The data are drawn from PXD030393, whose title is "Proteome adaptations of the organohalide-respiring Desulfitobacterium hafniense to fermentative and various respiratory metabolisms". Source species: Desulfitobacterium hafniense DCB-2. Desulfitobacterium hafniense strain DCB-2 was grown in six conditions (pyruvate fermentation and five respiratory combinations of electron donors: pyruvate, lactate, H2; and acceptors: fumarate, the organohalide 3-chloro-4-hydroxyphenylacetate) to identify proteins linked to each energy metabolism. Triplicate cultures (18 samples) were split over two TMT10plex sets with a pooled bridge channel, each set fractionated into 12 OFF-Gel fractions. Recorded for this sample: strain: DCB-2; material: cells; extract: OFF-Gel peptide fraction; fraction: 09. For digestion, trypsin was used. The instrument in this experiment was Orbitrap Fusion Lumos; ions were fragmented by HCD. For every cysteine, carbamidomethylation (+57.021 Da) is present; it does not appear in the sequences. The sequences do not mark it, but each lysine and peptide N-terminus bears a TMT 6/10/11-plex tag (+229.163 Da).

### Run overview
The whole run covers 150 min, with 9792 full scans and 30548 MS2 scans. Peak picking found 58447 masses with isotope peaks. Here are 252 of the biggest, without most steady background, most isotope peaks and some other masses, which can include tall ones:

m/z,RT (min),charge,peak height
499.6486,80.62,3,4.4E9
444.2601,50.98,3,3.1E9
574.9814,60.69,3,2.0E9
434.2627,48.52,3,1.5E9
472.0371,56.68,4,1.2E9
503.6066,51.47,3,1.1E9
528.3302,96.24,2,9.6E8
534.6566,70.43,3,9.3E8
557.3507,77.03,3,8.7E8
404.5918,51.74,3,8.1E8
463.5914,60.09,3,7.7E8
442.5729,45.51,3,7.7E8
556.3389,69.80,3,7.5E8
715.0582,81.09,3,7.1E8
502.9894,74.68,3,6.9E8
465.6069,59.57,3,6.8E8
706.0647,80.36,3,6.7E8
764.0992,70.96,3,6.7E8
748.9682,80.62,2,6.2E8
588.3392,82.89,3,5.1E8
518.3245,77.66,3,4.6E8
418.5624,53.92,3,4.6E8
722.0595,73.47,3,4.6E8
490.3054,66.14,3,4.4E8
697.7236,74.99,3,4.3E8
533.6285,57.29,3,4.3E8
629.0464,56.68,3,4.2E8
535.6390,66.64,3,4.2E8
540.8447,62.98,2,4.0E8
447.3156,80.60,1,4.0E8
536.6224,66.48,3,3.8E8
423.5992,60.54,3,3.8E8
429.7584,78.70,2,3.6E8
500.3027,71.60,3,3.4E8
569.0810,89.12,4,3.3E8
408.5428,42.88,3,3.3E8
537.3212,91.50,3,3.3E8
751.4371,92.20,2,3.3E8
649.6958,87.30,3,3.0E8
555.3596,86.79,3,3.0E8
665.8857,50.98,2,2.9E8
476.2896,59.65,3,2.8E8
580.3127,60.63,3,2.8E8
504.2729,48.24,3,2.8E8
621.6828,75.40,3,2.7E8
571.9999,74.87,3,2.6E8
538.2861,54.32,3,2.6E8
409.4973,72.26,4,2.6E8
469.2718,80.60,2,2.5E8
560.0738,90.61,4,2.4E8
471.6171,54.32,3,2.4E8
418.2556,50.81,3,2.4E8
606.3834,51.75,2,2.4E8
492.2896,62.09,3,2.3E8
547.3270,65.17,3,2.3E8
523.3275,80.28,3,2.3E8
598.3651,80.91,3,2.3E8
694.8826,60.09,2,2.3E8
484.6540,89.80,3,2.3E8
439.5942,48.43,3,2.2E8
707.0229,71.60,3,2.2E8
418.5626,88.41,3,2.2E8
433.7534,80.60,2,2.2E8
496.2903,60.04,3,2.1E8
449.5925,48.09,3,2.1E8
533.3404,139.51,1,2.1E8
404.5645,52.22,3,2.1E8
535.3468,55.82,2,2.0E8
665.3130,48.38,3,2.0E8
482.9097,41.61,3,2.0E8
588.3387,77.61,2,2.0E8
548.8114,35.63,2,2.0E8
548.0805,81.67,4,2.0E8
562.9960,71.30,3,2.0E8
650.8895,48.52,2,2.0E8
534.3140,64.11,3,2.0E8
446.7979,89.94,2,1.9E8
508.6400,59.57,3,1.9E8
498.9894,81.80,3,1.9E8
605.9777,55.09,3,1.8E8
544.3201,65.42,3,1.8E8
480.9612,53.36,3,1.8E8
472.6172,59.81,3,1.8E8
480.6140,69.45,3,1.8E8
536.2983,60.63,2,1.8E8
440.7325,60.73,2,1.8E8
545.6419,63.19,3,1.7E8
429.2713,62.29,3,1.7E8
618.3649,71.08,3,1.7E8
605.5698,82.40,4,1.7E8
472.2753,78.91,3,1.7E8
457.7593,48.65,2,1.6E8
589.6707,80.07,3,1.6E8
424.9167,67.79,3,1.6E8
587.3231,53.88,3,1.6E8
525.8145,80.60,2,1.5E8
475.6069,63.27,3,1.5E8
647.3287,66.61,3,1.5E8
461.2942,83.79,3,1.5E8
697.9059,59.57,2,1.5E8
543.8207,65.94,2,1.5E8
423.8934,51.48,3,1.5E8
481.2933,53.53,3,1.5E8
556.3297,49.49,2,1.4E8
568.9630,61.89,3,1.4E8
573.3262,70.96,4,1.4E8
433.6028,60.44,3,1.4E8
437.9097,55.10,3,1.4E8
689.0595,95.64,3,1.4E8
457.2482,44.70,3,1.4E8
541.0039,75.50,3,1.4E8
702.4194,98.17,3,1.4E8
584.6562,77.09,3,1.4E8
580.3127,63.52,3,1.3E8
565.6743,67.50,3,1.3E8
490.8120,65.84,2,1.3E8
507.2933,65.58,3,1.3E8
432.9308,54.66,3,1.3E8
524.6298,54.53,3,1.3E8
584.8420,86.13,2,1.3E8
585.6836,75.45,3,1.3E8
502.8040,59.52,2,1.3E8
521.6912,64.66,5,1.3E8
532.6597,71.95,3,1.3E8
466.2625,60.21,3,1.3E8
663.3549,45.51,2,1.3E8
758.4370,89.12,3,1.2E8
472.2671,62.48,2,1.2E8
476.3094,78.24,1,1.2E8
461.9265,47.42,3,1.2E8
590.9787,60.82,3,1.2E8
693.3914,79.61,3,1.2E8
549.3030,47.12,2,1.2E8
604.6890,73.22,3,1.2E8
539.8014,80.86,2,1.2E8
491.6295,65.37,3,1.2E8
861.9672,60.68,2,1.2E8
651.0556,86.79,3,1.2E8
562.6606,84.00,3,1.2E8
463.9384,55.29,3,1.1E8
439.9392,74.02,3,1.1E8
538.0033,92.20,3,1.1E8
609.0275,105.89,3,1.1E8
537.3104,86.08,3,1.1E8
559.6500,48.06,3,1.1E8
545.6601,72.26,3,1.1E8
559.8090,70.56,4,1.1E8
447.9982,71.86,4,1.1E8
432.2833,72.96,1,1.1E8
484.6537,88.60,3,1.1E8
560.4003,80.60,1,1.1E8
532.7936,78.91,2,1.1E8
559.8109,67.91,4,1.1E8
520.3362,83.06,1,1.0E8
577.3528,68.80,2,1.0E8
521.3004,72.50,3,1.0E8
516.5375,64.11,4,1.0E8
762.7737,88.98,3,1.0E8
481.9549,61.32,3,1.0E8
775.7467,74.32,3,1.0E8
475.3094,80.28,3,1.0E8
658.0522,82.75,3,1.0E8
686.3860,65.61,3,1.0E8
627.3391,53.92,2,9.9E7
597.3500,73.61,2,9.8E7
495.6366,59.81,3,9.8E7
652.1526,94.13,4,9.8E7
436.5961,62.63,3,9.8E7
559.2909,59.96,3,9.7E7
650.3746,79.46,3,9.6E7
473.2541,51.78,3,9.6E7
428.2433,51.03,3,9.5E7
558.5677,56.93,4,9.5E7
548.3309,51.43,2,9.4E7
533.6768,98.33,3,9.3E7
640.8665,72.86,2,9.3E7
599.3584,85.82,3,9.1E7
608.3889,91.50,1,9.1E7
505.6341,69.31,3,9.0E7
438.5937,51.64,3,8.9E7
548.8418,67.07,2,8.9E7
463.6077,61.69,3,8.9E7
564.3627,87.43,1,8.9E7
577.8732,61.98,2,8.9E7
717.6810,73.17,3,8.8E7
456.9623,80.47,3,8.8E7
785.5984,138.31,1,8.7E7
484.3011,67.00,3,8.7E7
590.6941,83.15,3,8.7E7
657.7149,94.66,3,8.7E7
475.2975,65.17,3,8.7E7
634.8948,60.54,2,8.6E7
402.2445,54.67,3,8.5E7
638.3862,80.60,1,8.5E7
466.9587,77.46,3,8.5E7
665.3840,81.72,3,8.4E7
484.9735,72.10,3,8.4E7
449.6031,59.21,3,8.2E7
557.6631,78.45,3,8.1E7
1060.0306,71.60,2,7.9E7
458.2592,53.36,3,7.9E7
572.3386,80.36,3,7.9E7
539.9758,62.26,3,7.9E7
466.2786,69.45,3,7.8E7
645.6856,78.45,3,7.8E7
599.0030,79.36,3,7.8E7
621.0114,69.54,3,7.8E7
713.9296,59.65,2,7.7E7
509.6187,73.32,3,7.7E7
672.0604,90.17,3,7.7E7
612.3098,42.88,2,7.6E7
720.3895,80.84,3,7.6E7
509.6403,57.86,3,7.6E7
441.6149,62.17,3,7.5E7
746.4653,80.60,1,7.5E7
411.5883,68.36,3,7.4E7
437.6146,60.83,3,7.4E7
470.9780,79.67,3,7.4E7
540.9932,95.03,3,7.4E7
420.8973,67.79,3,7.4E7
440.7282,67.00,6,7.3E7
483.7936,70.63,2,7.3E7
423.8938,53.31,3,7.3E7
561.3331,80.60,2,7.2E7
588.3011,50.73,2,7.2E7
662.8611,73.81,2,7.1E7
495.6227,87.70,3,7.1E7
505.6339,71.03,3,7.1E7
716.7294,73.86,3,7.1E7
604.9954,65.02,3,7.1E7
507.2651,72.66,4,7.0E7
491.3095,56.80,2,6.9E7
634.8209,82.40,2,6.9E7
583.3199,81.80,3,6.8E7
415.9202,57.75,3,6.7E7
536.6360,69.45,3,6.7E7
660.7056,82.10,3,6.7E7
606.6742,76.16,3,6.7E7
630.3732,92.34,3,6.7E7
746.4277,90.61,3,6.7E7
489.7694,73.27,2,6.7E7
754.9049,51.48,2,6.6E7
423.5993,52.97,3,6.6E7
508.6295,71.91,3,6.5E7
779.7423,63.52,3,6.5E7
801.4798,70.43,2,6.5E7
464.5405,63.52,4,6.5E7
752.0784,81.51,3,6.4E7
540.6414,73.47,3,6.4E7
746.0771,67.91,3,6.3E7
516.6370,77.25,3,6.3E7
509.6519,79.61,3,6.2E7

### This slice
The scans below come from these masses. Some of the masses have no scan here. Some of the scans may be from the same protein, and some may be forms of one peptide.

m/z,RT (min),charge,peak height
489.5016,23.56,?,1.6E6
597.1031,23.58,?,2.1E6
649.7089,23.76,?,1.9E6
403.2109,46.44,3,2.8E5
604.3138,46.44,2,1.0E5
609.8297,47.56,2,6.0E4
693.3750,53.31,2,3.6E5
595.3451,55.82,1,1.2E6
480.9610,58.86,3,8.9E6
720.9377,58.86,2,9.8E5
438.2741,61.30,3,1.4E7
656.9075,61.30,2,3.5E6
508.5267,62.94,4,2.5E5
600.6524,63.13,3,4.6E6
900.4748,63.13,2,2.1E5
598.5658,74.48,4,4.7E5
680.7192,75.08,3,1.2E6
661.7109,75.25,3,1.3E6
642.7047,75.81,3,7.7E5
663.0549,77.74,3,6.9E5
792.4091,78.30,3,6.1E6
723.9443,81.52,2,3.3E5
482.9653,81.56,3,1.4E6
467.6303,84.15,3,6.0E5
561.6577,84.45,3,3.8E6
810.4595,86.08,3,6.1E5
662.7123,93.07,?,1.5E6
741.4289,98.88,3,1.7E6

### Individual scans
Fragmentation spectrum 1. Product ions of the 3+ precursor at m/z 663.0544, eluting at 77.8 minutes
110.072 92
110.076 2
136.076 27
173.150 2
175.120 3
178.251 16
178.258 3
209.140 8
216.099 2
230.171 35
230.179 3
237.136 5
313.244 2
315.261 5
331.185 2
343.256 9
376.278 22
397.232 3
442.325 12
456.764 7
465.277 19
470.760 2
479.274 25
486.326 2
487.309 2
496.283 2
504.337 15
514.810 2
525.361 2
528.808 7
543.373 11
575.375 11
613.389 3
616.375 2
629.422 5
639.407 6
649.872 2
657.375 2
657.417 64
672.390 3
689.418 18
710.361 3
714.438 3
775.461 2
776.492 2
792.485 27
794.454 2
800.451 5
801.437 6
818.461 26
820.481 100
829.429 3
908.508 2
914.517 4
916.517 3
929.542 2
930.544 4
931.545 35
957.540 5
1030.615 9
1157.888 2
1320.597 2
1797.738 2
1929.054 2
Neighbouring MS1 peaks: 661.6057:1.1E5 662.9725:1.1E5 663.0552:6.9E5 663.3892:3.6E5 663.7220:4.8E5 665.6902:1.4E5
Marked peaks: y1 at 376.278, y2 at 504.337, y3 at 575.375, y4 at 689.418, y5 at 818.461, y6 at 931.545, y7 at 1030.615, b1 at 343.256, b2 at 442.325, b3 at 543.373, b4 at 657.417, b5 at 820.481, b6 at 957.540, b6 2+ at 479.274, b7 2+ at 528.808, b9 2+ at 649.872, y2-H2O at 486.326, y2-NH3 at 487.309, y4-NH3 at 672.390, y5-H2O at 800.451, y5-NH3 at 801.437, y6-NH3 at 914.517, b3-H2O at 525.361, b4-H2O at 639.407, b6-NH3 2+ at 470.760, a1 at 315.261, a4 at 629.422, a5 at 792.485, a6 at 929.542, parent-NH3 3+ at 657.375, internal-HV-CO at 209.140, internal-TN at 216.099, internal-HV at 237.136, Imm-H at 110.072, Imm-Y at 136.076, whole tag at 230.171
Ranking:
* IVTNYHVIENAQK - secure
Source protein: 2-alkenal reductase (Dhaf_1070, B8FZQ6)

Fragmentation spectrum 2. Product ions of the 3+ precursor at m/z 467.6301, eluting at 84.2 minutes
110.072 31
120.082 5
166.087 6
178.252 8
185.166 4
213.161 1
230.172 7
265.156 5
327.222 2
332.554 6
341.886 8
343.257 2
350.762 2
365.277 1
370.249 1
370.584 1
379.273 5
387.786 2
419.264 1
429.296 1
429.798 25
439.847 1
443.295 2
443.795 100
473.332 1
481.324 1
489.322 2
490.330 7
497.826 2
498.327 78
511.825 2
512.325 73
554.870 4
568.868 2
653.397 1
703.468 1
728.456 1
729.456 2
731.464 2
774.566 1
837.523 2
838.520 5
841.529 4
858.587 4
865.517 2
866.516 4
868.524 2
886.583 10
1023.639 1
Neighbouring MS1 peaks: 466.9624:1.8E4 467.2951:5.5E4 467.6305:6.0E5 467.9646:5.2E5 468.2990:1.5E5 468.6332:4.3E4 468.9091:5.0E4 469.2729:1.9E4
Marked peaks: y1 at 166.087, y2 at 265.156, b1 at 343.257, b2 2+ at 350.762, b3 2+ at 379.273, b4 at 886.583, b4 2+ at 443.795, b5 at 1023.639, b5 2+ at 512.325, b6 2+ at 568.868, a4 at 858.587, internal-IV-CO at 185.166, internal-IV at 213.161, Imm-H at 110.072, Imm-F at 120.082, whole tag at 230.172
Ranking:
* LKGEHIVF - secure
Source protein: Type I restriction enzyme endonuclease subunit (Dhaf_3955, B8FSI0)

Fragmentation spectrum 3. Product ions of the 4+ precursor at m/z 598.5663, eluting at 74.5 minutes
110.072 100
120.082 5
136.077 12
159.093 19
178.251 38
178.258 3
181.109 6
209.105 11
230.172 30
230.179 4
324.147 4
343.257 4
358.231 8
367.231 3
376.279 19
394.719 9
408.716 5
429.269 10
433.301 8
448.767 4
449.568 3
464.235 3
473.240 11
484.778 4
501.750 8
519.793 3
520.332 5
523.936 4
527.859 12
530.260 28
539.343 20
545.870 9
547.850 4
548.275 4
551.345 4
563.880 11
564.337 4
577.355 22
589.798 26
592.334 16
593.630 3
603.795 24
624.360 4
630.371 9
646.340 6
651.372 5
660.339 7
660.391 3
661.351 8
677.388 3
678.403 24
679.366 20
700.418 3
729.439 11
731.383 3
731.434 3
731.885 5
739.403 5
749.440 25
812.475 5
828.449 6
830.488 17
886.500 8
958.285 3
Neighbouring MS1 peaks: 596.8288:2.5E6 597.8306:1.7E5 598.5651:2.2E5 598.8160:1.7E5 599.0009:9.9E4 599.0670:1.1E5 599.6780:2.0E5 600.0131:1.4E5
Marked peaks: y1 at 376.279, y2 at 433.301, y3 at 520.332, y4 at 577.355, y5 at 678.403, y6 at 749.440, y7 at 886.500, b1 at 358.231, b2 at 429.269, b3 at 592.334, b4 at 679.366, b5 2+ at 408.716, b6 2+ at 473.240, b7 2+ at 501.750, b8 2+ at 530.260, b9 2+ at 603.795, b10 2+ at 660.339, b12 3+ at 548.275, y5-H2O at 660.391, y6-H2O at 731.434, b4-H2O at 661.351, b6-H2O 2+ at 464.235, a3 at 564.337, a4 at 651.372, internal-HA-CO at 181.109, internal-HA at 209.105, internal-WH at 324.147, Imm-H at 110.072, Imm-F at 120.082, Imm-Y at 136.077, Imm-W at 159.093, whole tag at 230.172
Ranking:
* QAYSHEGGFLWHATGSGK - secure
Source protein: Type I restriction enzyme endonuclease subunit (Dhaf_3955, B8FSI0)

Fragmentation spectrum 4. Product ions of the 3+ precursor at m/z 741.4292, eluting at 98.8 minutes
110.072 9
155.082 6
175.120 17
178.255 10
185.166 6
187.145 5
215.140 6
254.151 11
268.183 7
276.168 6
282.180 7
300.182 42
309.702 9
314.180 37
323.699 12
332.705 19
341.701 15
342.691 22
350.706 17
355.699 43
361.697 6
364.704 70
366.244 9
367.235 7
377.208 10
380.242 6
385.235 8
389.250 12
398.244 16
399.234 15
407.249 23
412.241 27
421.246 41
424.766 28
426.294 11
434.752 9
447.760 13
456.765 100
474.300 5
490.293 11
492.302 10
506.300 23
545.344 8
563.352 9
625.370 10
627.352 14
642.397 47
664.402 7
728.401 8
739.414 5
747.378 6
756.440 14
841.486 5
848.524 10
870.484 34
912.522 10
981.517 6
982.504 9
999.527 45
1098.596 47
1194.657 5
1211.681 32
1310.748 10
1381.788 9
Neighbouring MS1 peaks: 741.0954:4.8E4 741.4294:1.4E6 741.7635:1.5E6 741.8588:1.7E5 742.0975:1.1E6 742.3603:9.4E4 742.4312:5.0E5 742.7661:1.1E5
Marked peaks: y1 at 175.120, y2 at 276.168, y3 at 389.250, y5 at 545.344, y6 at 642.397, y7 at 756.440, y8 at 870.484, y9 at 999.527, y10 at 1098.596, y11 at 1211.681, y12 at 1310.748, y13 at 1381.788, b1 at 377.208, b2 at 490.293, b3 at 627.352, b3 2+ at 314.180, b4 at 728.401, b4 2+ at 364.704, b5 at 841.486, b5 2+ at 421.246, b6 at 912.522, b6 2+ at 456.765, b7 2+ at 506.300, y6-NH3 at 625.370, y7-NH3 at 739.414, y9-H2O at 981.517, y9-NH3 at 982.504, y11-NH3 at 1194.657, b2-CH4SO at 426.294, b3-CH4SO at 563.352, b4-CH4SO at 664.402, b4-H2O 2+ at 355.699, b5-H2O 2+ at 412.241, b6-CH4SO at 848.524, b6-H2O 2+ at 447.760, internal-PG at 155.082, internal-TL-CO at 187.145, internal-TL at 215.140, internal-PGV at 254.151, internal-PGVL at 367.235, Imm-H at 110.072
Ranking:
* M[+15.9949]LHTLAVLVENNPGVLTR - secure
Source protein: Acetolactate synthase small subunit (Dhaf_2483, B8FU97)

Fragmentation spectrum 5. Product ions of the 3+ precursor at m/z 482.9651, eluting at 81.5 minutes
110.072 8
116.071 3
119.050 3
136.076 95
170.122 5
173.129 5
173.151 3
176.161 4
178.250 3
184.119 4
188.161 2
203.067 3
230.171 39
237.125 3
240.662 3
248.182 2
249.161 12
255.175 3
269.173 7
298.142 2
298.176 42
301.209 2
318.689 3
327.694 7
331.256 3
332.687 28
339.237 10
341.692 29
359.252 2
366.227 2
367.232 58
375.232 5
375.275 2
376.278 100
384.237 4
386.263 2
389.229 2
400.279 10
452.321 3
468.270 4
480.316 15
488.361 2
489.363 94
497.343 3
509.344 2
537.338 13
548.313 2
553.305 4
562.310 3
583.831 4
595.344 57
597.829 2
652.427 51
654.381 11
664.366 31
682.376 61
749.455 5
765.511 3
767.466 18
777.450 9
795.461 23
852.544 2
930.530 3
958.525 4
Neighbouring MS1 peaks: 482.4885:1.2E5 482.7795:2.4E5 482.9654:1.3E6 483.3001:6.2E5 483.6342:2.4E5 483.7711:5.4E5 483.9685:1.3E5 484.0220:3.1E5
Marked peaks: y1 at 376.278, y2 at 489.363, y3 at 652.427, y4 at 765.511, y5 at 852.544, b1 at 367.232, b1 2+ at 184.119, b2 at 480.316, b2 2+ at 240.662, b3 at 595.344, b3 2+ at 298.176, b4 at 682.376, b4 2+ at 341.692, b5 at 795.461, b6 at 958.525, y1-NH3 at 359.252, b4-H2O at 664.366, b4-H2O 2+ at 332.687, b5-H2O at 777.450, b5-H2O 2+ at 389.229, a1 at 339.237, a2 at 452.321, a4 at 654.381, a5 at 767.466, a6 at 930.530, internal-DS at 203.067, Imm-H at 110.072, Imm-Y at 136.076, whole tag at 230.171
Ranking:
* HLDSLYLK - secure
Source protein: Polyketide cyclase / dehydrase and lipid transport (Dhaf_2935, B8FYN5)

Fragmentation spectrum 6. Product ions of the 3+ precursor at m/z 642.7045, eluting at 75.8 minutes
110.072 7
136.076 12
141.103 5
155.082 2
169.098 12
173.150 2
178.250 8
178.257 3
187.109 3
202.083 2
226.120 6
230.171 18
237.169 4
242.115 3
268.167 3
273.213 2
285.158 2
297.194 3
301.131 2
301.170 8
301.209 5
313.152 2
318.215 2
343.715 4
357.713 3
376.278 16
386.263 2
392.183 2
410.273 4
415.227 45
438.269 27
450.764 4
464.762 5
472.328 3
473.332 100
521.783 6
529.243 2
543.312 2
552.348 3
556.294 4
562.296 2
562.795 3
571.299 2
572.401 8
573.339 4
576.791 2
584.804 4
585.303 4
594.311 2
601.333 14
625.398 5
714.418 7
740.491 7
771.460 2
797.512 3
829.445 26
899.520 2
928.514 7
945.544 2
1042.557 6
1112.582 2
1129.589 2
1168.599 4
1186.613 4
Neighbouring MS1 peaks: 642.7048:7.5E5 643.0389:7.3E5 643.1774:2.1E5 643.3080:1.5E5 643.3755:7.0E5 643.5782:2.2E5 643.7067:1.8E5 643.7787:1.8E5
Marked peaks: y1 at 376.278, y2 at 473.332, y2 2+ at 237.169, y3 at 572.401, y5 at 740.491, y6 at 797.512, b1 at 301.209, b2 at 438.269, b3 at 601.333, b3 2+ at 301.170, b4 at 714.418, b4 2+ at 357.713, b5 at 829.445, b5 2+ at 415.227, b6 at 928.514, b6 2+ at 464.762, b7 at 1042.557, b7 2+ at 521.783, b8 at 1129.589, b9 at 1186.613, b8-H2O 2+ at 556.294, b9-H2O at 1168.599, b9-H2O 2+ at 584.804, a1 at 273.213, a2 at 410.273, a3 at 573.339, internal-PA-CO at 141.103, internal-GP at 155.082, internal-PA at 169.098, internal-NS at 202.083, internal-GPA at 226.120, internal-SGP at 242.115, internal-PAV at 268.167, internal-HY at 301.131, internal-SGPA at 313.152, internal-YLD at 392.183, internal-HYLD at 529.243, Imm-H at 110.072, Imm-Y at 136.076, whole tag at 230.171, b9-H2O 2+ isotope at 585.303
Ranking:
* AHYLDVNSGPAVPK - secure
Source protein: Dihydropteroate synthase DHPS (Dhaf_2792, B8FX97)

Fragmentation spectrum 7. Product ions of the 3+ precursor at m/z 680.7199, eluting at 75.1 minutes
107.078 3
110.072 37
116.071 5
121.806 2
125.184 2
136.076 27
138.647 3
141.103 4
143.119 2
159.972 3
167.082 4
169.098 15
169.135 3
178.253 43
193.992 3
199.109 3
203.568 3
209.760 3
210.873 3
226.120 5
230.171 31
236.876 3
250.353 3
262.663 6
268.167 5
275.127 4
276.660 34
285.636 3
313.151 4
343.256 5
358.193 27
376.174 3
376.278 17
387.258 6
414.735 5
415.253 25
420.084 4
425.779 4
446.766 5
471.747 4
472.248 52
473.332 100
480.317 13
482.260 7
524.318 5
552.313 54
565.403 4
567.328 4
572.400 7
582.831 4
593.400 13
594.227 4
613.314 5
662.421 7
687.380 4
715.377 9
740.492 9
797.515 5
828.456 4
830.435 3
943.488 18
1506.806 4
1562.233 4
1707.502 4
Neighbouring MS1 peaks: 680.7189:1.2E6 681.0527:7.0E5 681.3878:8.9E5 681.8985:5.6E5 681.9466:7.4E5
Relative to scan 6, this peptide measures about 114.05 Da heavier. Recurring here: scan 6's y1, y2, y3, y5 and y6. Moved by the same mass, divided by the ion's charge: scan 6's b1 to 415.253 (b3 here), b2 to 552.313 (b4 here), b3 to 715.377 (b5 here), b3 2+ to 358.193 (b5 2+ here), b4 to 828.456 (b6 here).
Marked peaks: y1 at 376.278, y2 at 473.332, y3 at 572.400, y5 at 740.492, y6 at 797.515, b3 at 415.253, b4 at 552.313, b4 2+ at 276.660, b5 at 715.377, b5 2+ at 358.193, b6 at 828.456, b6 2+ at 414.735, b7 at 943.488, b7 2+ at 472.248, b10-H2O 2+ at 613.314, a3 at 387.258, a4 at 524.318, a5 at 687.380, internal-PA-CO at 141.103, internal-PA at 169.098, internal-GPA at 226.120, internal-PAV at 268.167, internal-SGPA at 313.151, Imm-H at 110.072, Imm-Y at 136.076, whole tag at 230.171
Ranking:
* GGAHYLDVNSGPAVPK - secure
Source protein: Dihydropteroate synthase DHPS (Dhaf_2792, B8FX97)

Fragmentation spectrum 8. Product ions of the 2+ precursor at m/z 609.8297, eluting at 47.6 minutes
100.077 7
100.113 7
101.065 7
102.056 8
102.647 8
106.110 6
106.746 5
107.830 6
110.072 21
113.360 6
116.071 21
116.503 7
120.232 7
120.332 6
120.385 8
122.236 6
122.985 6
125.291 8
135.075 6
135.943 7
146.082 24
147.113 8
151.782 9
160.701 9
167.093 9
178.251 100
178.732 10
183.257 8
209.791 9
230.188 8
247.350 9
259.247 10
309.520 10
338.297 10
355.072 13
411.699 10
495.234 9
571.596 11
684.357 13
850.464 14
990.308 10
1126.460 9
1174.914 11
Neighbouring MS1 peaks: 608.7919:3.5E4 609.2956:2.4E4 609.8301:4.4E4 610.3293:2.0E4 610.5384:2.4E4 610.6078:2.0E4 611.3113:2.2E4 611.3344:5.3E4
Marked peaks: no ion series assigned
Ranking: no peptide assigned

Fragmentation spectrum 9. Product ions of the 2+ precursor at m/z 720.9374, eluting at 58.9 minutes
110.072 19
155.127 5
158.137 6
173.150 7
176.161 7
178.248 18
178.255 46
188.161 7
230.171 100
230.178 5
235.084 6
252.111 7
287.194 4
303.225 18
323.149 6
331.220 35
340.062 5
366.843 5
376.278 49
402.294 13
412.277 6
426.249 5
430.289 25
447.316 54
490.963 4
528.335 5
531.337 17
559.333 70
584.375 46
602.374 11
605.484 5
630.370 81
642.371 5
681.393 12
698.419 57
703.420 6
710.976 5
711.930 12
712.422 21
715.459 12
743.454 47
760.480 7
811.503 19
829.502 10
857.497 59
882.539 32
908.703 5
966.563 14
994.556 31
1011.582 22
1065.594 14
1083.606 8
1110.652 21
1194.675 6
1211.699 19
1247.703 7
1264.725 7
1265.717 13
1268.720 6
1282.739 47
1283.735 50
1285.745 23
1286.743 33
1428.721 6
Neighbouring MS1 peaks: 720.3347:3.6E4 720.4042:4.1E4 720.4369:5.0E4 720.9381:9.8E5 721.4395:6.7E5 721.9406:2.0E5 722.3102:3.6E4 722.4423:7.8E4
Marked peaks: y1 at 376.278, y2 at 447.316, y3 at 584.375, y4 at 698.419, y5 at 811.503, y6 at 882.539, y7 at 1011.582, y8 at 1110.652, b1 at 331.220, b2 at 430.289, b3 at 559.333, b4 at 630.370, b5 at 743.454, b6 at 857.497, b7 at 994.556, b8 at 1065.594, y4-NH3 at 681.393, b2-H2O at 412.277, a1 at 303.225, a2 at 402.294, a3 at 531.337, a4 at 602.374, a5 at 715.459, a6 at 829.502, a7 at 966.563, parent-H2O 2+ at 711.930, parent-NH3 2+ at 712.422, internal-NH at 252.111, internal-NHA at 323.149, Imm-H at 110.072, whole tag at 230.171
Ranking:
* TVEAINHAK - secure
Source protein: Translation initiation factor IF-2 (infB, Q24UI6)

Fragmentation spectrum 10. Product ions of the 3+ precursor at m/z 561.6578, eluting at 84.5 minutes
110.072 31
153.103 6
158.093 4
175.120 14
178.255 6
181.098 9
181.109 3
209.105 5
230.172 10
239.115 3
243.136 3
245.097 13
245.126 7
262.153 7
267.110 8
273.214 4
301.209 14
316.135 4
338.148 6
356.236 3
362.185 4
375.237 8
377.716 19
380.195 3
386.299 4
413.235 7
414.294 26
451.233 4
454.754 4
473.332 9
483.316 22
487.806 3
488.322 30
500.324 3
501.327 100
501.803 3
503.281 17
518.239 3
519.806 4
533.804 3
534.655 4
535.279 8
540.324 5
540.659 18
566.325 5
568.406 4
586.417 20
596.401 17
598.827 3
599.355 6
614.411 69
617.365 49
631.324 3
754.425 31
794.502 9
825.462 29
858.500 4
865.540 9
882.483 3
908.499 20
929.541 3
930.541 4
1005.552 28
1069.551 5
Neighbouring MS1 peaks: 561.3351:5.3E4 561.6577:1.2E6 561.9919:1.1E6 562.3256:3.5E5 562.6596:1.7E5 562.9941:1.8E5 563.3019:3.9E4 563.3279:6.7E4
Marked peaks: y1 at 175.120, y2 at 262.153, y3 at 375.237, y4 at 488.322, y5 at 617.365, y6 at 754.425, y6 2+ at 377.716, y7 at 825.462, y7 2+ at 413.235, y9 at 1069.551, y9 2+ at 535.279, b1 at 301.209, b2 at 414.294, b3 at 501.327, b4 at 614.411, b6 at 858.500, b7 at 929.541, b8 2+ at 533.804, y1-NH3 at 158.093, y2-NH3 at 245.126, y5-H2O at 599.355, y8-CH4SO at 908.499, y9-CH4SO at 1005.552, y9-CH4SO 2+ at 503.281, b3-H2O at 483.316, b4-H2O at 596.401, b6-CH4SO at 794.502, b7-CH4SO at 865.540, a1 at 273.214, a2 at 386.299, a3 at 473.332, a4 at 586.417, parent-CH4SO 3+ at 540.324, internal-AH-CO at 181.109, internal-AH at 209.105, internal-HE-CO at 239.115, internal-EL at 243.136, internal-PM[+15.9949] at 245.097, internal-HE at 267.110, internal-PM[+15.9949]A at 316.135, internal-AHE at 338.148, internal-HEL-H2O at 362.185, internal-HEL at 380.195, internal-AHEL at 451.233, Imm-H at 110.072, whole tag at 230.172, b7 isotope at 930.541
Ranking:
* ALSIPM[+15.9949]AHELISR - secure
Source protein: Type I restriction enzyme endonuclease subunit (Dhaf_3955, B8FSI0)

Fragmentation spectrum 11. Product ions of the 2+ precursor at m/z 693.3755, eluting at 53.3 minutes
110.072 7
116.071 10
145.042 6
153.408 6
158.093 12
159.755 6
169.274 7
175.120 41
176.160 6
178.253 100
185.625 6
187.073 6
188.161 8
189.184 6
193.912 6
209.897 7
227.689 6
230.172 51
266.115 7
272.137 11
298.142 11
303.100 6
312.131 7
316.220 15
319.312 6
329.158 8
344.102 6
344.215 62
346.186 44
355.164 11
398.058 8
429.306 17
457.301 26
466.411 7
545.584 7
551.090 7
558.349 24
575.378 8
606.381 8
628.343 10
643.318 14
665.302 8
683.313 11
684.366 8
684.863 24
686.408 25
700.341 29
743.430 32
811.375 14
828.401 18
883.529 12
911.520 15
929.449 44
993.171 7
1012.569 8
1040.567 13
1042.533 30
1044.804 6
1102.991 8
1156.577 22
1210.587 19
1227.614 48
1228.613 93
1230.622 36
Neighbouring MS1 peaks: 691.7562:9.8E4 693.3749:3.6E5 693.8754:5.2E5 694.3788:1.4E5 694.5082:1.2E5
Marked peaks: y1 at 175.120, y3 at 346.186, y6 at 643.318, y7 at 700.341, y8 at 828.401, y9 at 929.449, y10 at 1042.533, b1 at 344.215, b2 at 457.301, b3 at 558.349, b4 at 686.408, b5 at 743.430, b7 at 911.520, b8 at 1040.567, y1-NH3 at 158.093, y2-NH3 at 272.137, y3-NH3 at 329.158, y7-NH3 at 683.313, y8-NH3 at 811.375, a1 at 316.220, a2 at 429.306, a7 at 883.529, a8 at 1012.569, parent-H2O 2+ at 684.366, parent-NH3 2+ at 684.863, internal-EG at 187.073, internal-PAE at 298.142, internal-GPAE at 355.164, whole tag at 230.172
Ranking:
* NLTQGPAEGNR - secure
Source protein: Translation initiation factor IF-2 (infB, Q24UI6)

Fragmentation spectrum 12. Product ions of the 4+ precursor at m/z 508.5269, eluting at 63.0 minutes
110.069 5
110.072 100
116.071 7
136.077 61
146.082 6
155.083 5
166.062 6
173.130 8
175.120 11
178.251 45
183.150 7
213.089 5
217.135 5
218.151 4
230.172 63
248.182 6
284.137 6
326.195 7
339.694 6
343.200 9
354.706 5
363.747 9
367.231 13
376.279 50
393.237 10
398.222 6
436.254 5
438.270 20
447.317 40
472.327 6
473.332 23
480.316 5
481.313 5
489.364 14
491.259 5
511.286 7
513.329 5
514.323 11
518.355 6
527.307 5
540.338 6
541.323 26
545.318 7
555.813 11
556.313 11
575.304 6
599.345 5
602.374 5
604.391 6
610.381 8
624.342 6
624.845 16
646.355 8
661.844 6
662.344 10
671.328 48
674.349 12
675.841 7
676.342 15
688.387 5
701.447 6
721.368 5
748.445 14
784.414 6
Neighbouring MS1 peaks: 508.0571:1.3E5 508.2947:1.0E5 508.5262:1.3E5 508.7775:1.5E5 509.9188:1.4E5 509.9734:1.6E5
Marked peaks: y1 at 376.279, y2 at 447.317, y3 at 610.381, y7 2+ at 527.307, y8 2+ at 555.813, y9 2+ at 624.342, b1 at 393.237, b3 at 671.328, b4 at 784.414, b9 2+ at 675.841, Imm-H at 110.072, Imm-Y at 136.077, whole tag at 230.172, y8 2+ isotope at 556.313
Ranking:
* YYDIHGRSEAYAK - secure
Source protein: Aconitate hydratase domain protein (Dhaf_1133, B8FZW9)

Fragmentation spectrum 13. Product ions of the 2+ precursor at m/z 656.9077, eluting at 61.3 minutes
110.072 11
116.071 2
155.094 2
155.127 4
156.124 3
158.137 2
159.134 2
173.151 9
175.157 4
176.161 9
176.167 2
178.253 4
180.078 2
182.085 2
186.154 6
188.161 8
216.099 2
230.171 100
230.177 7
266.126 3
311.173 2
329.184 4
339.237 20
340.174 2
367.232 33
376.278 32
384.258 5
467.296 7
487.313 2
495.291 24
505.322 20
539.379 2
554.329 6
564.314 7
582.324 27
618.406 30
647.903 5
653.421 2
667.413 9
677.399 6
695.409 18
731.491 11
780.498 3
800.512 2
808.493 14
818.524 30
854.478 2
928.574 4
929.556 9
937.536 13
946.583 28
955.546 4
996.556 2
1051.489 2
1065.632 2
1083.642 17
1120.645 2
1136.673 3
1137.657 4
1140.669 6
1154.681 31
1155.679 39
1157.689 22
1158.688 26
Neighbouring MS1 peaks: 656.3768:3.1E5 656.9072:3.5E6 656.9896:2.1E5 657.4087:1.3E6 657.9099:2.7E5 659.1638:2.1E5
Marked peaks: y1 at 376.278, y2 at 505.322, y3 at 618.406, y4 at 731.491, y5 at 818.524, y6 at 946.583, b1 at 367.232, b2 at 495.291, b3 at 582.324, b4 at 695.409, b5 at 808.493, b6 at 937.536, y2-H2O at 487.313, y5-H2O at 800.512, y6-H2O at 928.574, y6-NH3 at 929.556, b3-H2O at 564.314, b4-H2O at 677.399, a1 at 339.237, a2 at 467.296, a3 at 554.329, a4 at 667.413, a5 at 780.498, parent-H2O 2+ at 647.903, internal-QS at 216.099, internal-QSI-H2O at 311.173, internal-QSI at 329.184, Imm-H at 110.072, whole tag at 230.171
Ranking:
* HQSILEK - secure
Source protein: Type I restriction enzyme endonuclease subunit (Dhaf_3955, B8FSI0)

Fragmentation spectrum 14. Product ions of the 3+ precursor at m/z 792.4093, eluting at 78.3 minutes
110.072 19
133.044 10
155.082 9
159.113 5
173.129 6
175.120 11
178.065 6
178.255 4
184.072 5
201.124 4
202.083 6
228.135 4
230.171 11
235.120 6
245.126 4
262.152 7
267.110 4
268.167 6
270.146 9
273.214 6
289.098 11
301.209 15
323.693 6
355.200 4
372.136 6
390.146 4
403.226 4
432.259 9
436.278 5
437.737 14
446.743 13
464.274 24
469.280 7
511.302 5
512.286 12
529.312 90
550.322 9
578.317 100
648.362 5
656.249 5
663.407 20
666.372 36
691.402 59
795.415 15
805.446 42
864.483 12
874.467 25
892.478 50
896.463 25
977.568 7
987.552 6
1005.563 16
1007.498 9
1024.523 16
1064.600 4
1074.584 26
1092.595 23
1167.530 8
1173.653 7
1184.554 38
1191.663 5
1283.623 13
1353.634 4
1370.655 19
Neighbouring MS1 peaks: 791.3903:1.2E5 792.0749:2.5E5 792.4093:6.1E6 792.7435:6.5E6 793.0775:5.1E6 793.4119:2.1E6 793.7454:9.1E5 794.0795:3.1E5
Marked peaks: y1 at 175.120, y2 at 262.152, y4 at 432.259, y5 at 529.312, y6 at 666.372, y7 at 795.415, y8 at 896.463, y9 at 1024.523, y10 at 1184.554, y11 at 1283.623, y12 at 1370.655, b1 at 301.209, b2 at 464.274, b3 at 578.317, b4 at 691.402, b5 at 805.446, b6 at 892.478, b7 at 1005.563, b8 at 1092.595, b9 at 1191.663, y2-NH3 at 245.126, y5-H2O at 511.302, y5-NH3 at 512.286, y6-H2O at 648.362, y9-NH3 at 1007.498, y10-NH3 at 1167.530, y12-NH3 at 1353.634, b6-H2O at 874.467, b7-H2O at 987.552, b8-H2O at 1074.584, b9-H2O at 1173.653, a1 at 273.214, a2 at 436.278, a3 at 550.322, a4 at 663.407, a6 at 864.483, a7 at 977.568, a8 at 1064.600, internal-PG at 155.082, internal-SL-CO at 173.129, internal-NS-H2O at 184.072, internal-SL at 201.124, internal-NS at 202.083, internal-NI at 228.135, internal-HP at 235.120, internal-EH at 267.110, internal-PGI at 268.167, internal-CQ at 289.098, internal-PGIS at 355.200, internal-CQT-H2O at 372.136, internal-CQT at 390.146, Imm-H at 110.072, Imm-C(cam) at 133.044, whole tag at 230.171
Ranking:
* AYNINSLSVCQTEHPGISR - secure
Source protein: Acetolactate synthase small subunit (Dhaf_2483, B8FU97)

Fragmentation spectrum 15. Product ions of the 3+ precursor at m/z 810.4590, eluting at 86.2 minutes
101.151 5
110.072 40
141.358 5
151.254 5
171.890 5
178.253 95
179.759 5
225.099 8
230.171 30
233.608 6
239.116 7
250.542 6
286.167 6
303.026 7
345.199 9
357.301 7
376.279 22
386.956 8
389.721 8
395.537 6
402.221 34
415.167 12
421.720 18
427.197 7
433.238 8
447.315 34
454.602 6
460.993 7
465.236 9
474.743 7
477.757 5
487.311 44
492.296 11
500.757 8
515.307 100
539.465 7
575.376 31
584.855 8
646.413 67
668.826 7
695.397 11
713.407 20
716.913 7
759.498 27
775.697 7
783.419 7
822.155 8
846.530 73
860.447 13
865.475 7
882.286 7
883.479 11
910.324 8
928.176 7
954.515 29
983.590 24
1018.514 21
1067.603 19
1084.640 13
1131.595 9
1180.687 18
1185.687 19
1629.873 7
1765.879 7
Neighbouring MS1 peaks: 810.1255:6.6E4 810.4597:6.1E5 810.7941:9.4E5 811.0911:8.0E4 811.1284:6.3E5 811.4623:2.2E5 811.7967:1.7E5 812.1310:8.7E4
Marked peaks: y1 at 376.279, y2 at 447.315, y3 at 575.376, y4 at 646.413, y5 at 759.498, y6 at 846.530, y7 at 983.590, y7 2+ at 492.296, y8 at 1084.640, y9 at 1185.687, b1 at 345.199, b2 at 402.221, b3 at 515.307, b5 at 713.407, b6 at 860.447, b8 at 1018.514, b9 at 1131.595, y8-NH3 at 1067.603, b5-H2O at 695.397, b8-CH4SO at 954.515, b10-CH4SO at 1180.687, b13-H2O 2+ at 783.419, b15-H2O 2+ at 883.479, a3 at 487.311, internal-HS at 225.099, internal-TH at 239.116, internal-TTHS at 427.197, Imm-H at 110.072, whole tag at 230.171
Ranking:
* DGIPTM[+15.9949]SAILTTHSIAQAK - secure
Source protein: Type I restriction enzyme endonuclease subunit (Dhaf_3955, B8FSI0)

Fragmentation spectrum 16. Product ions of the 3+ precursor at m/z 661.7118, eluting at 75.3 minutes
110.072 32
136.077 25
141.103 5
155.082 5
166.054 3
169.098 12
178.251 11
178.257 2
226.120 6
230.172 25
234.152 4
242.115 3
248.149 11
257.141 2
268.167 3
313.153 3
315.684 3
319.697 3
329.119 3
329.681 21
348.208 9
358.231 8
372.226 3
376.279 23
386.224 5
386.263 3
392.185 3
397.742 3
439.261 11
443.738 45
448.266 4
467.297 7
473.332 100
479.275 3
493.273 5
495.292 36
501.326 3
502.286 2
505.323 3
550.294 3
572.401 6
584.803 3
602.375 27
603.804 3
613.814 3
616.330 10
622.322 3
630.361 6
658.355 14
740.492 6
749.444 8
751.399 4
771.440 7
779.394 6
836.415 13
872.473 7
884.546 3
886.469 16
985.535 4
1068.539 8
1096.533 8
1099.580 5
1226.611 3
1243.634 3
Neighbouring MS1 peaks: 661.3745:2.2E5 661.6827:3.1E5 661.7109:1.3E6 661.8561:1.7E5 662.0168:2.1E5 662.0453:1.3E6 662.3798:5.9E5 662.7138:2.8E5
Compared with scan 6, the neutral mass is about 57.02 Da heavier. The peaks in common include scan 6's y1, y2, y3 and y5. Shifted by that mass, divided by the ion's charge: that scan's b1 to 358.231 (b2 here), b2 to 495.292 (b3 here), b3 to 658.355 (b4 here), b3 2+ to 329.681 (b4 2+ here), b4 to 771.440 (b5 here).
Marked peaks: y1 at 376.279, y2 at 473.332, y3 at 572.401, y5 at 740.492, y7 at 884.546, b2 at 358.231, b3 at 495.292, b3 2+ at 248.149, b4 at 658.355, b4 2+ at 329.681, b5 at 771.440, b5 2+ at 386.224, b6 at 886.469, b6 2+ at 443.738, b7 at 985.535, b7 2+ at 493.273, b8 at 1099.580, b8 2+ at 550.294, b10 at 1243.634, b10 2+ at 622.322, b9-H2O 2+ at 584.803, b10-NH3 at 1226.611, b10-NH3 2+ at 613.814, a3 at 467.297, a4 at 630.361, internal-PA-CO at 141.103, internal-GP at 155.082, internal-PA at 169.098, internal-GPA at 226.120, internal-SGP at 242.115, internal-PAV at 268.167, internal-SGPA at 313.153, internal-YLD at 392.185, Imm-H at 110.072, Imm-Y at 136.077, whole tag at 230.172
Ranking:
* GAHYLDVNSGPAVPK - secure
Source protein: Dihydropteroate synthase DHPS (Dhaf_2792, B8FX97)

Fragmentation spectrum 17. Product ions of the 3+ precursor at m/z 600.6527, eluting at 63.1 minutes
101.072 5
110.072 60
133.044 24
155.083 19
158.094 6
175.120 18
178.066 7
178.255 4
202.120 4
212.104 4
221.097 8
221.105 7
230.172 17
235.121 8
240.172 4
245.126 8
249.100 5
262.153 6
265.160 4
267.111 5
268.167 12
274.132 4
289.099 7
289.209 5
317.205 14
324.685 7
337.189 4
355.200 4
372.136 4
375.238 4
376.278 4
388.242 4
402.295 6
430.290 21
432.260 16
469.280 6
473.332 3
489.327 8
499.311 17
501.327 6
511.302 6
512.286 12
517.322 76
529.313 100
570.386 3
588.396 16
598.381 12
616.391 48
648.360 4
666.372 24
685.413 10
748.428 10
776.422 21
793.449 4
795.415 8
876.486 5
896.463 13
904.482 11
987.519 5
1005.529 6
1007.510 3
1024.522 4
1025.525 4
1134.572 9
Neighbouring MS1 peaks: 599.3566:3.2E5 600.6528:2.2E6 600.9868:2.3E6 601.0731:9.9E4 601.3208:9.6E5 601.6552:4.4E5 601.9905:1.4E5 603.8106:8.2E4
Relative to scan 14, the neutral mass is about 575.27 Da lighter. Recurring here: scan 14's y1, y2, y4, y5, y6, y7, y8 and y9. Moved by the same mass: scan 14's b6 to 317.205 (b1 here), b7 to 430.290 (b2 here), b8 to 517.322 (b3 here), b9 to 616.391 (b4 here).
Marked peaks: y1 at 175.120, y2 at 262.153, y3 at 375.238, y4 at 432.260, y5 at 529.313, y5 2+ at 265.160, y6 at 666.372, y7 at 795.415, y8 at 896.463, y9 at 1024.522, b1 at 317.205, b2 at 430.290, b3 at 517.322, b4 at 616.391, b5 at 776.422, b6 at 904.482, b7 at 1005.529, b8 at 1134.572, y1-NH3 at 158.094, y2-NH3 at 245.126, y5-H2O at 511.302, y5-NH3 at 512.286, y6-H2O at 648.360, y6-H2O 2+ at 324.685, b3-H2O at 499.311, b4-H2O at 598.381, b7-H2O at 987.519, a1 at 289.209, a2 at 402.295, a3 at 489.327, a4 at 588.396, a5 at 748.428, a6 at 876.486, internal-PG at 155.083, internal-HP at 235.121, internal-EH-H2O at 249.100, internal-EH at 267.111, internal-PGI at 268.167, internal-CQ at 289.099, internal-PGIS at 355.200, Imm-Q at 101.072, Imm-H at 110.072, Imm-C(cam) at 133.044, whole tag at 230.172, y9 isotope at 1025.525
Ranking:
* SLSVCQTEHPGISR - secure
Source protein: Acetolactate synthase small subunit (Dhaf_2483, B8FU97)

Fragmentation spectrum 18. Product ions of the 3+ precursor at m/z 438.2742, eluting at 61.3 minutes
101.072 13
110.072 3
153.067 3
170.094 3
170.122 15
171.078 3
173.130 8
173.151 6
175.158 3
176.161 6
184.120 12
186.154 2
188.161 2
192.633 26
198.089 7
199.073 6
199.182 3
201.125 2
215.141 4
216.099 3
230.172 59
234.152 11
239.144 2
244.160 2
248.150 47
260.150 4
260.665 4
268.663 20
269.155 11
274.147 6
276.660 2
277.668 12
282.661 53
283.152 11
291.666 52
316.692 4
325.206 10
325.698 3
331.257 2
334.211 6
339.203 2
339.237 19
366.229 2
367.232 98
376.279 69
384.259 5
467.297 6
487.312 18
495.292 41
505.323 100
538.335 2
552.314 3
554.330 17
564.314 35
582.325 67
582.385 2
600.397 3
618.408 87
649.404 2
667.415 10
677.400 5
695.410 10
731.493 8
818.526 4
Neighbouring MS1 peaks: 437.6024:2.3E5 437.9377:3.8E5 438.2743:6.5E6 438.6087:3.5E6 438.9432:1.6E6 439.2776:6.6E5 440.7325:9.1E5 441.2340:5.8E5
The same neutral mass as scan 13, at another charge and at about the same time. The peaks in common include scan 13's b2, b3, b4, y1, y2, y3, y4 and y5.
Marked peaks: y1 at 376.279, y2 at 505.323, y3 at 618.408, y4 at 731.493, y5 at 818.526, b1 at 367.232, b1 2+ at 184.120, b2 at 495.292, b2 2+ at 248.150, b3 at 582.325, b3 2+ at 291.666, b4 at 695.410, y2-H2O at 487.312, y2-H2O 2+ at 244.160, y3-H2O at 600.397, b2-H2O 2+ at 239.144, b3-H2O at 564.314, b3-H2O 2+ at 282.661, b3-NH3 2+ at 283.152, b4-H2O at 677.400, b4-H2O 2+ at 339.203, a1 at 339.237, a2 at 467.297, a3 at 554.330, a4 at 667.415, internal-SI-CO at 173.130, internal-QS-H2O at 198.089, internal-SI at 201.125, internal-QS at 216.099, Imm-Q at 101.072, Imm-H at 110.072, whole tag at 230.172
Ranking:
* HQSILEK - secure
Source protein: Type I restriction enzyme endonuclease subunit (Dhaf_3955, B8FSI0)

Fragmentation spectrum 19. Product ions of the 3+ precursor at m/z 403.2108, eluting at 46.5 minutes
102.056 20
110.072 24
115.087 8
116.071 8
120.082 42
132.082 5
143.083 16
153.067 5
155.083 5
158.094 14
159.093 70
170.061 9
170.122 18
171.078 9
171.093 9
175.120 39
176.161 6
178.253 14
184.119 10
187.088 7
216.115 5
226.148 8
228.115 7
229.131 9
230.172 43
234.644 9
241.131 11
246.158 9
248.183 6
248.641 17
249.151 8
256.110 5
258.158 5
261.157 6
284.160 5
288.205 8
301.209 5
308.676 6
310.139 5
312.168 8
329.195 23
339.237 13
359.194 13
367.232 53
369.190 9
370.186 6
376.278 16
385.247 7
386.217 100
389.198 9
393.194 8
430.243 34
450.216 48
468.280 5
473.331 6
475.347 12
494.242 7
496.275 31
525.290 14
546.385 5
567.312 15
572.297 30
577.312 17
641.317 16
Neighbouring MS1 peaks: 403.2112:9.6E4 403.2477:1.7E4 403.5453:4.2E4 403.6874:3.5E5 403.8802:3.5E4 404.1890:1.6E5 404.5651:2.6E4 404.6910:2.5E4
Marked peaks: y1 at 175.120, y3 at 393.194, y4 at 494.242, y5 at 641.317, b1 at 367.232, b1 2+ at 184.119, b2 at 496.275, b2 2+ at 248.641, b3 at 567.312, b3 2+ at 284.160, y1-NH3 at 158.094, y2-CH4SO at 258.158, y2-NH3 2+ at 153.067, y3-CH4SO at 329.195, y4-CH4SO at 430.243, y5-CH4SO at 577.312, a1 at 339.237, a2 at 468.280, Imm-E at 102.056, Imm-H at 110.072, Imm-F at 120.082, whole tag at 230.172
Ranking:
* HEAFTAM[+15.9949]R - secure
Source protein: Translation initiation factor IF-2 (infB, Q24UI6)

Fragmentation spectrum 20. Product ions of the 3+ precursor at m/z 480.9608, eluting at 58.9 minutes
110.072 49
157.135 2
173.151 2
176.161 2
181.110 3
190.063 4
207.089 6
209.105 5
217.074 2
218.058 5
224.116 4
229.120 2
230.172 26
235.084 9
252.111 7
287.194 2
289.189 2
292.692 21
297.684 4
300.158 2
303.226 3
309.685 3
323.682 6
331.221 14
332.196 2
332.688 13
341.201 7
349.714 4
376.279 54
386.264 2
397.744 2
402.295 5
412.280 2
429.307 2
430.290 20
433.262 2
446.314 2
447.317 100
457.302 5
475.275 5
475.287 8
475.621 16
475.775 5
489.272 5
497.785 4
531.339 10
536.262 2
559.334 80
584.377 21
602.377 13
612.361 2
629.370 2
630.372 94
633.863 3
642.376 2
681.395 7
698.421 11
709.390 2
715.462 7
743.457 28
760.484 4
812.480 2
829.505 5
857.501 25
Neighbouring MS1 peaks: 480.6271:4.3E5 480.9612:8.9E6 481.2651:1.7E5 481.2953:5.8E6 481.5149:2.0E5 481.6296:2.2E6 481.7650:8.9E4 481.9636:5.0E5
The same neutral mass as scan 9, in a different charge state and at about the same time. The peaks in common include scan 9's b3, b4, b5, b6, y1, y2, y3 and y4.
Marked peaks: y1 at 376.279, y2 at 447.317, y3 at 584.377, y3 2+ at 292.692, y4 at 698.421, y4 2+ at 349.714, b1 at 331.221, b2 at 430.290, b3 at 559.334, b4 at 630.372, b5 at 743.457, b6 at 857.501, b7 2+ at 497.785, y2-H2O at 429.307, y4-NH3 at 681.395, y4-NH3 2+ at 341.201, y5-NH3 2+ at 397.744, y6-NH3 2+ at 433.262, b2-H2O at 412.280, b4-H2O at 612.361, b7-NH3 2+ at 489.272, a1 at 303.226, a2 at 402.295, a3 at 531.339, a4 at 602.377, a5 at 715.462, a6 at 829.505, parent-NH3 3+ at 475.287, internal-HA-CO at 181.110, internal-HA at 209.105, internal-NH-CO at 224.116, internal-VE at 229.120, internal-NH at 252.111, internal-VEA at 300.158, Imm-H at 110.072, whole tag at 230.172
Ranking:
* TVEAINHAK - secure
Source protein: Translation initiation factor IF-2 (infB, Q24UI6)

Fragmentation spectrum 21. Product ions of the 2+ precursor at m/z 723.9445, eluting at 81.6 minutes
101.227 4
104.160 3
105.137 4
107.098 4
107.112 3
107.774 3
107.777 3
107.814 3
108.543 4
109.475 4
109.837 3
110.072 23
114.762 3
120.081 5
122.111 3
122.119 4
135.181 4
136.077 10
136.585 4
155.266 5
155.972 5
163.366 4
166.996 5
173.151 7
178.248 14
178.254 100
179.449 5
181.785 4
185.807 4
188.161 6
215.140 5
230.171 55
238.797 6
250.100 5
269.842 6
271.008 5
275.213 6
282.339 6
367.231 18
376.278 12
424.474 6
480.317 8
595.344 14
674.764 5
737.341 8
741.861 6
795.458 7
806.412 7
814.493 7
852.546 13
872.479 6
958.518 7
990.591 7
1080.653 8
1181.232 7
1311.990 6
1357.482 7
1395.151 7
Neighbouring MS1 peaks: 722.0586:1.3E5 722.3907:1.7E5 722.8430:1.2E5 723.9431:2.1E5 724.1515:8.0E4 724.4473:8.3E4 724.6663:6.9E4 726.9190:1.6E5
Same neutral mass as scan 5, in a different charge state and at about the same time. Recurring here: scan 5's b1, b2, b3, b5, b6, y1 and y5.
Marked peaks: y1 at 376.278, y5 at 852.546, y7 at 1080.653, b1 at 367.231, b2 at 480.317, b3 at 595.344, b5 at 795.458, b6 at 958.518, Imm-H at 110.072, Imm-Y at 136.077, whole tag at 230.171
Ranking:
* HLDSLYLK - secure
Source protein: Polyketide cyclase / dehydrase and lipid transport (Dhaf_2935, B8FYN5)

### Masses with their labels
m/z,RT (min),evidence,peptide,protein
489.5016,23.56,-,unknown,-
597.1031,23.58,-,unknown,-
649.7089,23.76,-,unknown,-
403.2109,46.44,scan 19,HEAFTAM[+15.9949]R,infB
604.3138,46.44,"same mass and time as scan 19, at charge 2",HEAFTAM[+15.9949]R,infB
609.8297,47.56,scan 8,unknown,-
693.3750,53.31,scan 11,NLTQGPAEGNR,infB
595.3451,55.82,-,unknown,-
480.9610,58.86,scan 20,TVEAINHAK,infB
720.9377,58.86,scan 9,TVEAINHAK,infB
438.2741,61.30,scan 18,HQSILEK,Type I restriction enzyme endonuclease subunit (B8FSI0)
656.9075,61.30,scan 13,HQSILEK,Type I restriction enzyme endonuclease subunit (B8FSI0)
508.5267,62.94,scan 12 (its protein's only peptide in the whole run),YYDIHGRSEAYAK,Aconitate hydratase domain protein (B8FZW9) (rests on one peptide)
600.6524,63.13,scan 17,SLSVCQTEHPGISR,Acetolactate synthase small subunit (B8FU97)
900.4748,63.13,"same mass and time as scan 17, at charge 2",SLSVCQTEHPGISR,Acetolactate synthase small subunit (B8FU97)
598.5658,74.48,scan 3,QAYSHEGGFLWHATGSGK,Type I restriction enzyme endonuclease subunit (B8FSI0)
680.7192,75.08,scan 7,GGAHYLDVNSGPAVPK,Dihydropteroate synthase DHPS (B8FX97)
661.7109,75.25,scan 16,GAHYLDVNSGPAVPK,Dihydropteroate synthase DHPS (B8FX97)
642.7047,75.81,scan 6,AHYLDVNSGPAVPK,Dihydropteroate synthase DHPS (B8FX97)
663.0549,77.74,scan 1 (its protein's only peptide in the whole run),IVTNYHVIENAQK,2-alkenal reductase (B8FZQ6) (rests on one peptide)
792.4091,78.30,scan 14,AYNINSLSVCQTEHPGISR,Acetolactate synthase small subunit (B8FU97)
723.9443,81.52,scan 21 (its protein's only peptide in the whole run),HLDSLYLK,Polyketide cyclase / dehydrase and lipid transport (B8FYN5) (rests on one peptide)
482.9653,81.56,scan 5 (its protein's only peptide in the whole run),HLDSLYLK,Polyketide cyclase / dehydrase and lipid transport (B8FYN5) (rests on one peptide)
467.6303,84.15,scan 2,LKGEHIVF,Type I restriction enzyme endonuclease subunit (B8FSI0)
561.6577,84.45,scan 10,ALSIPM[+15.9949]AHELISR,Type I restriction enzyme endonuclease subunit (B8FSI0)
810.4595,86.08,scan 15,DGIPTM[+15.9949]SAILTTHSIAQAK,Type I restriction enzyme endonuclease subunit (B8FSI0)
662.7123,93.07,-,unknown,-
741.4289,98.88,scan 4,M[+15.9949]LHTLAVLVENNPGVLTR,Acetolactate synthase small subunit (B8FU97)

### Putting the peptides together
- Scans 2, 3, 10, 13, 15 and 18: 5 peptides of Type I restriction enzyme endonuclease subunit (Dhaf_3955, B8FSI0). These scans cover residues 235-247, 278-295, 403-410, 553-559 and 564-582 of its 1042 residues.
- Scans 4, 14 and 17: 3 peptides of Acetolactate synthase small subunit (Dhaf_2483, B8FU97). These scans cover residues 1-18 and 27-45 of its 159 residues.
- Scans 6, 7 and 16: 3 peptides of Dihydropteroate synthase DHPS (Dhaf_2792, B8FX97). These scans cover residues 37-52 of its 264 residues.
- Scans 9, 11, 19 and 20: 3 peptides of Translation initiation factor IF-2 (infB, Q24UI6). These scans cover residues 72-82, 530-537 and 561-569 of its 971 residues.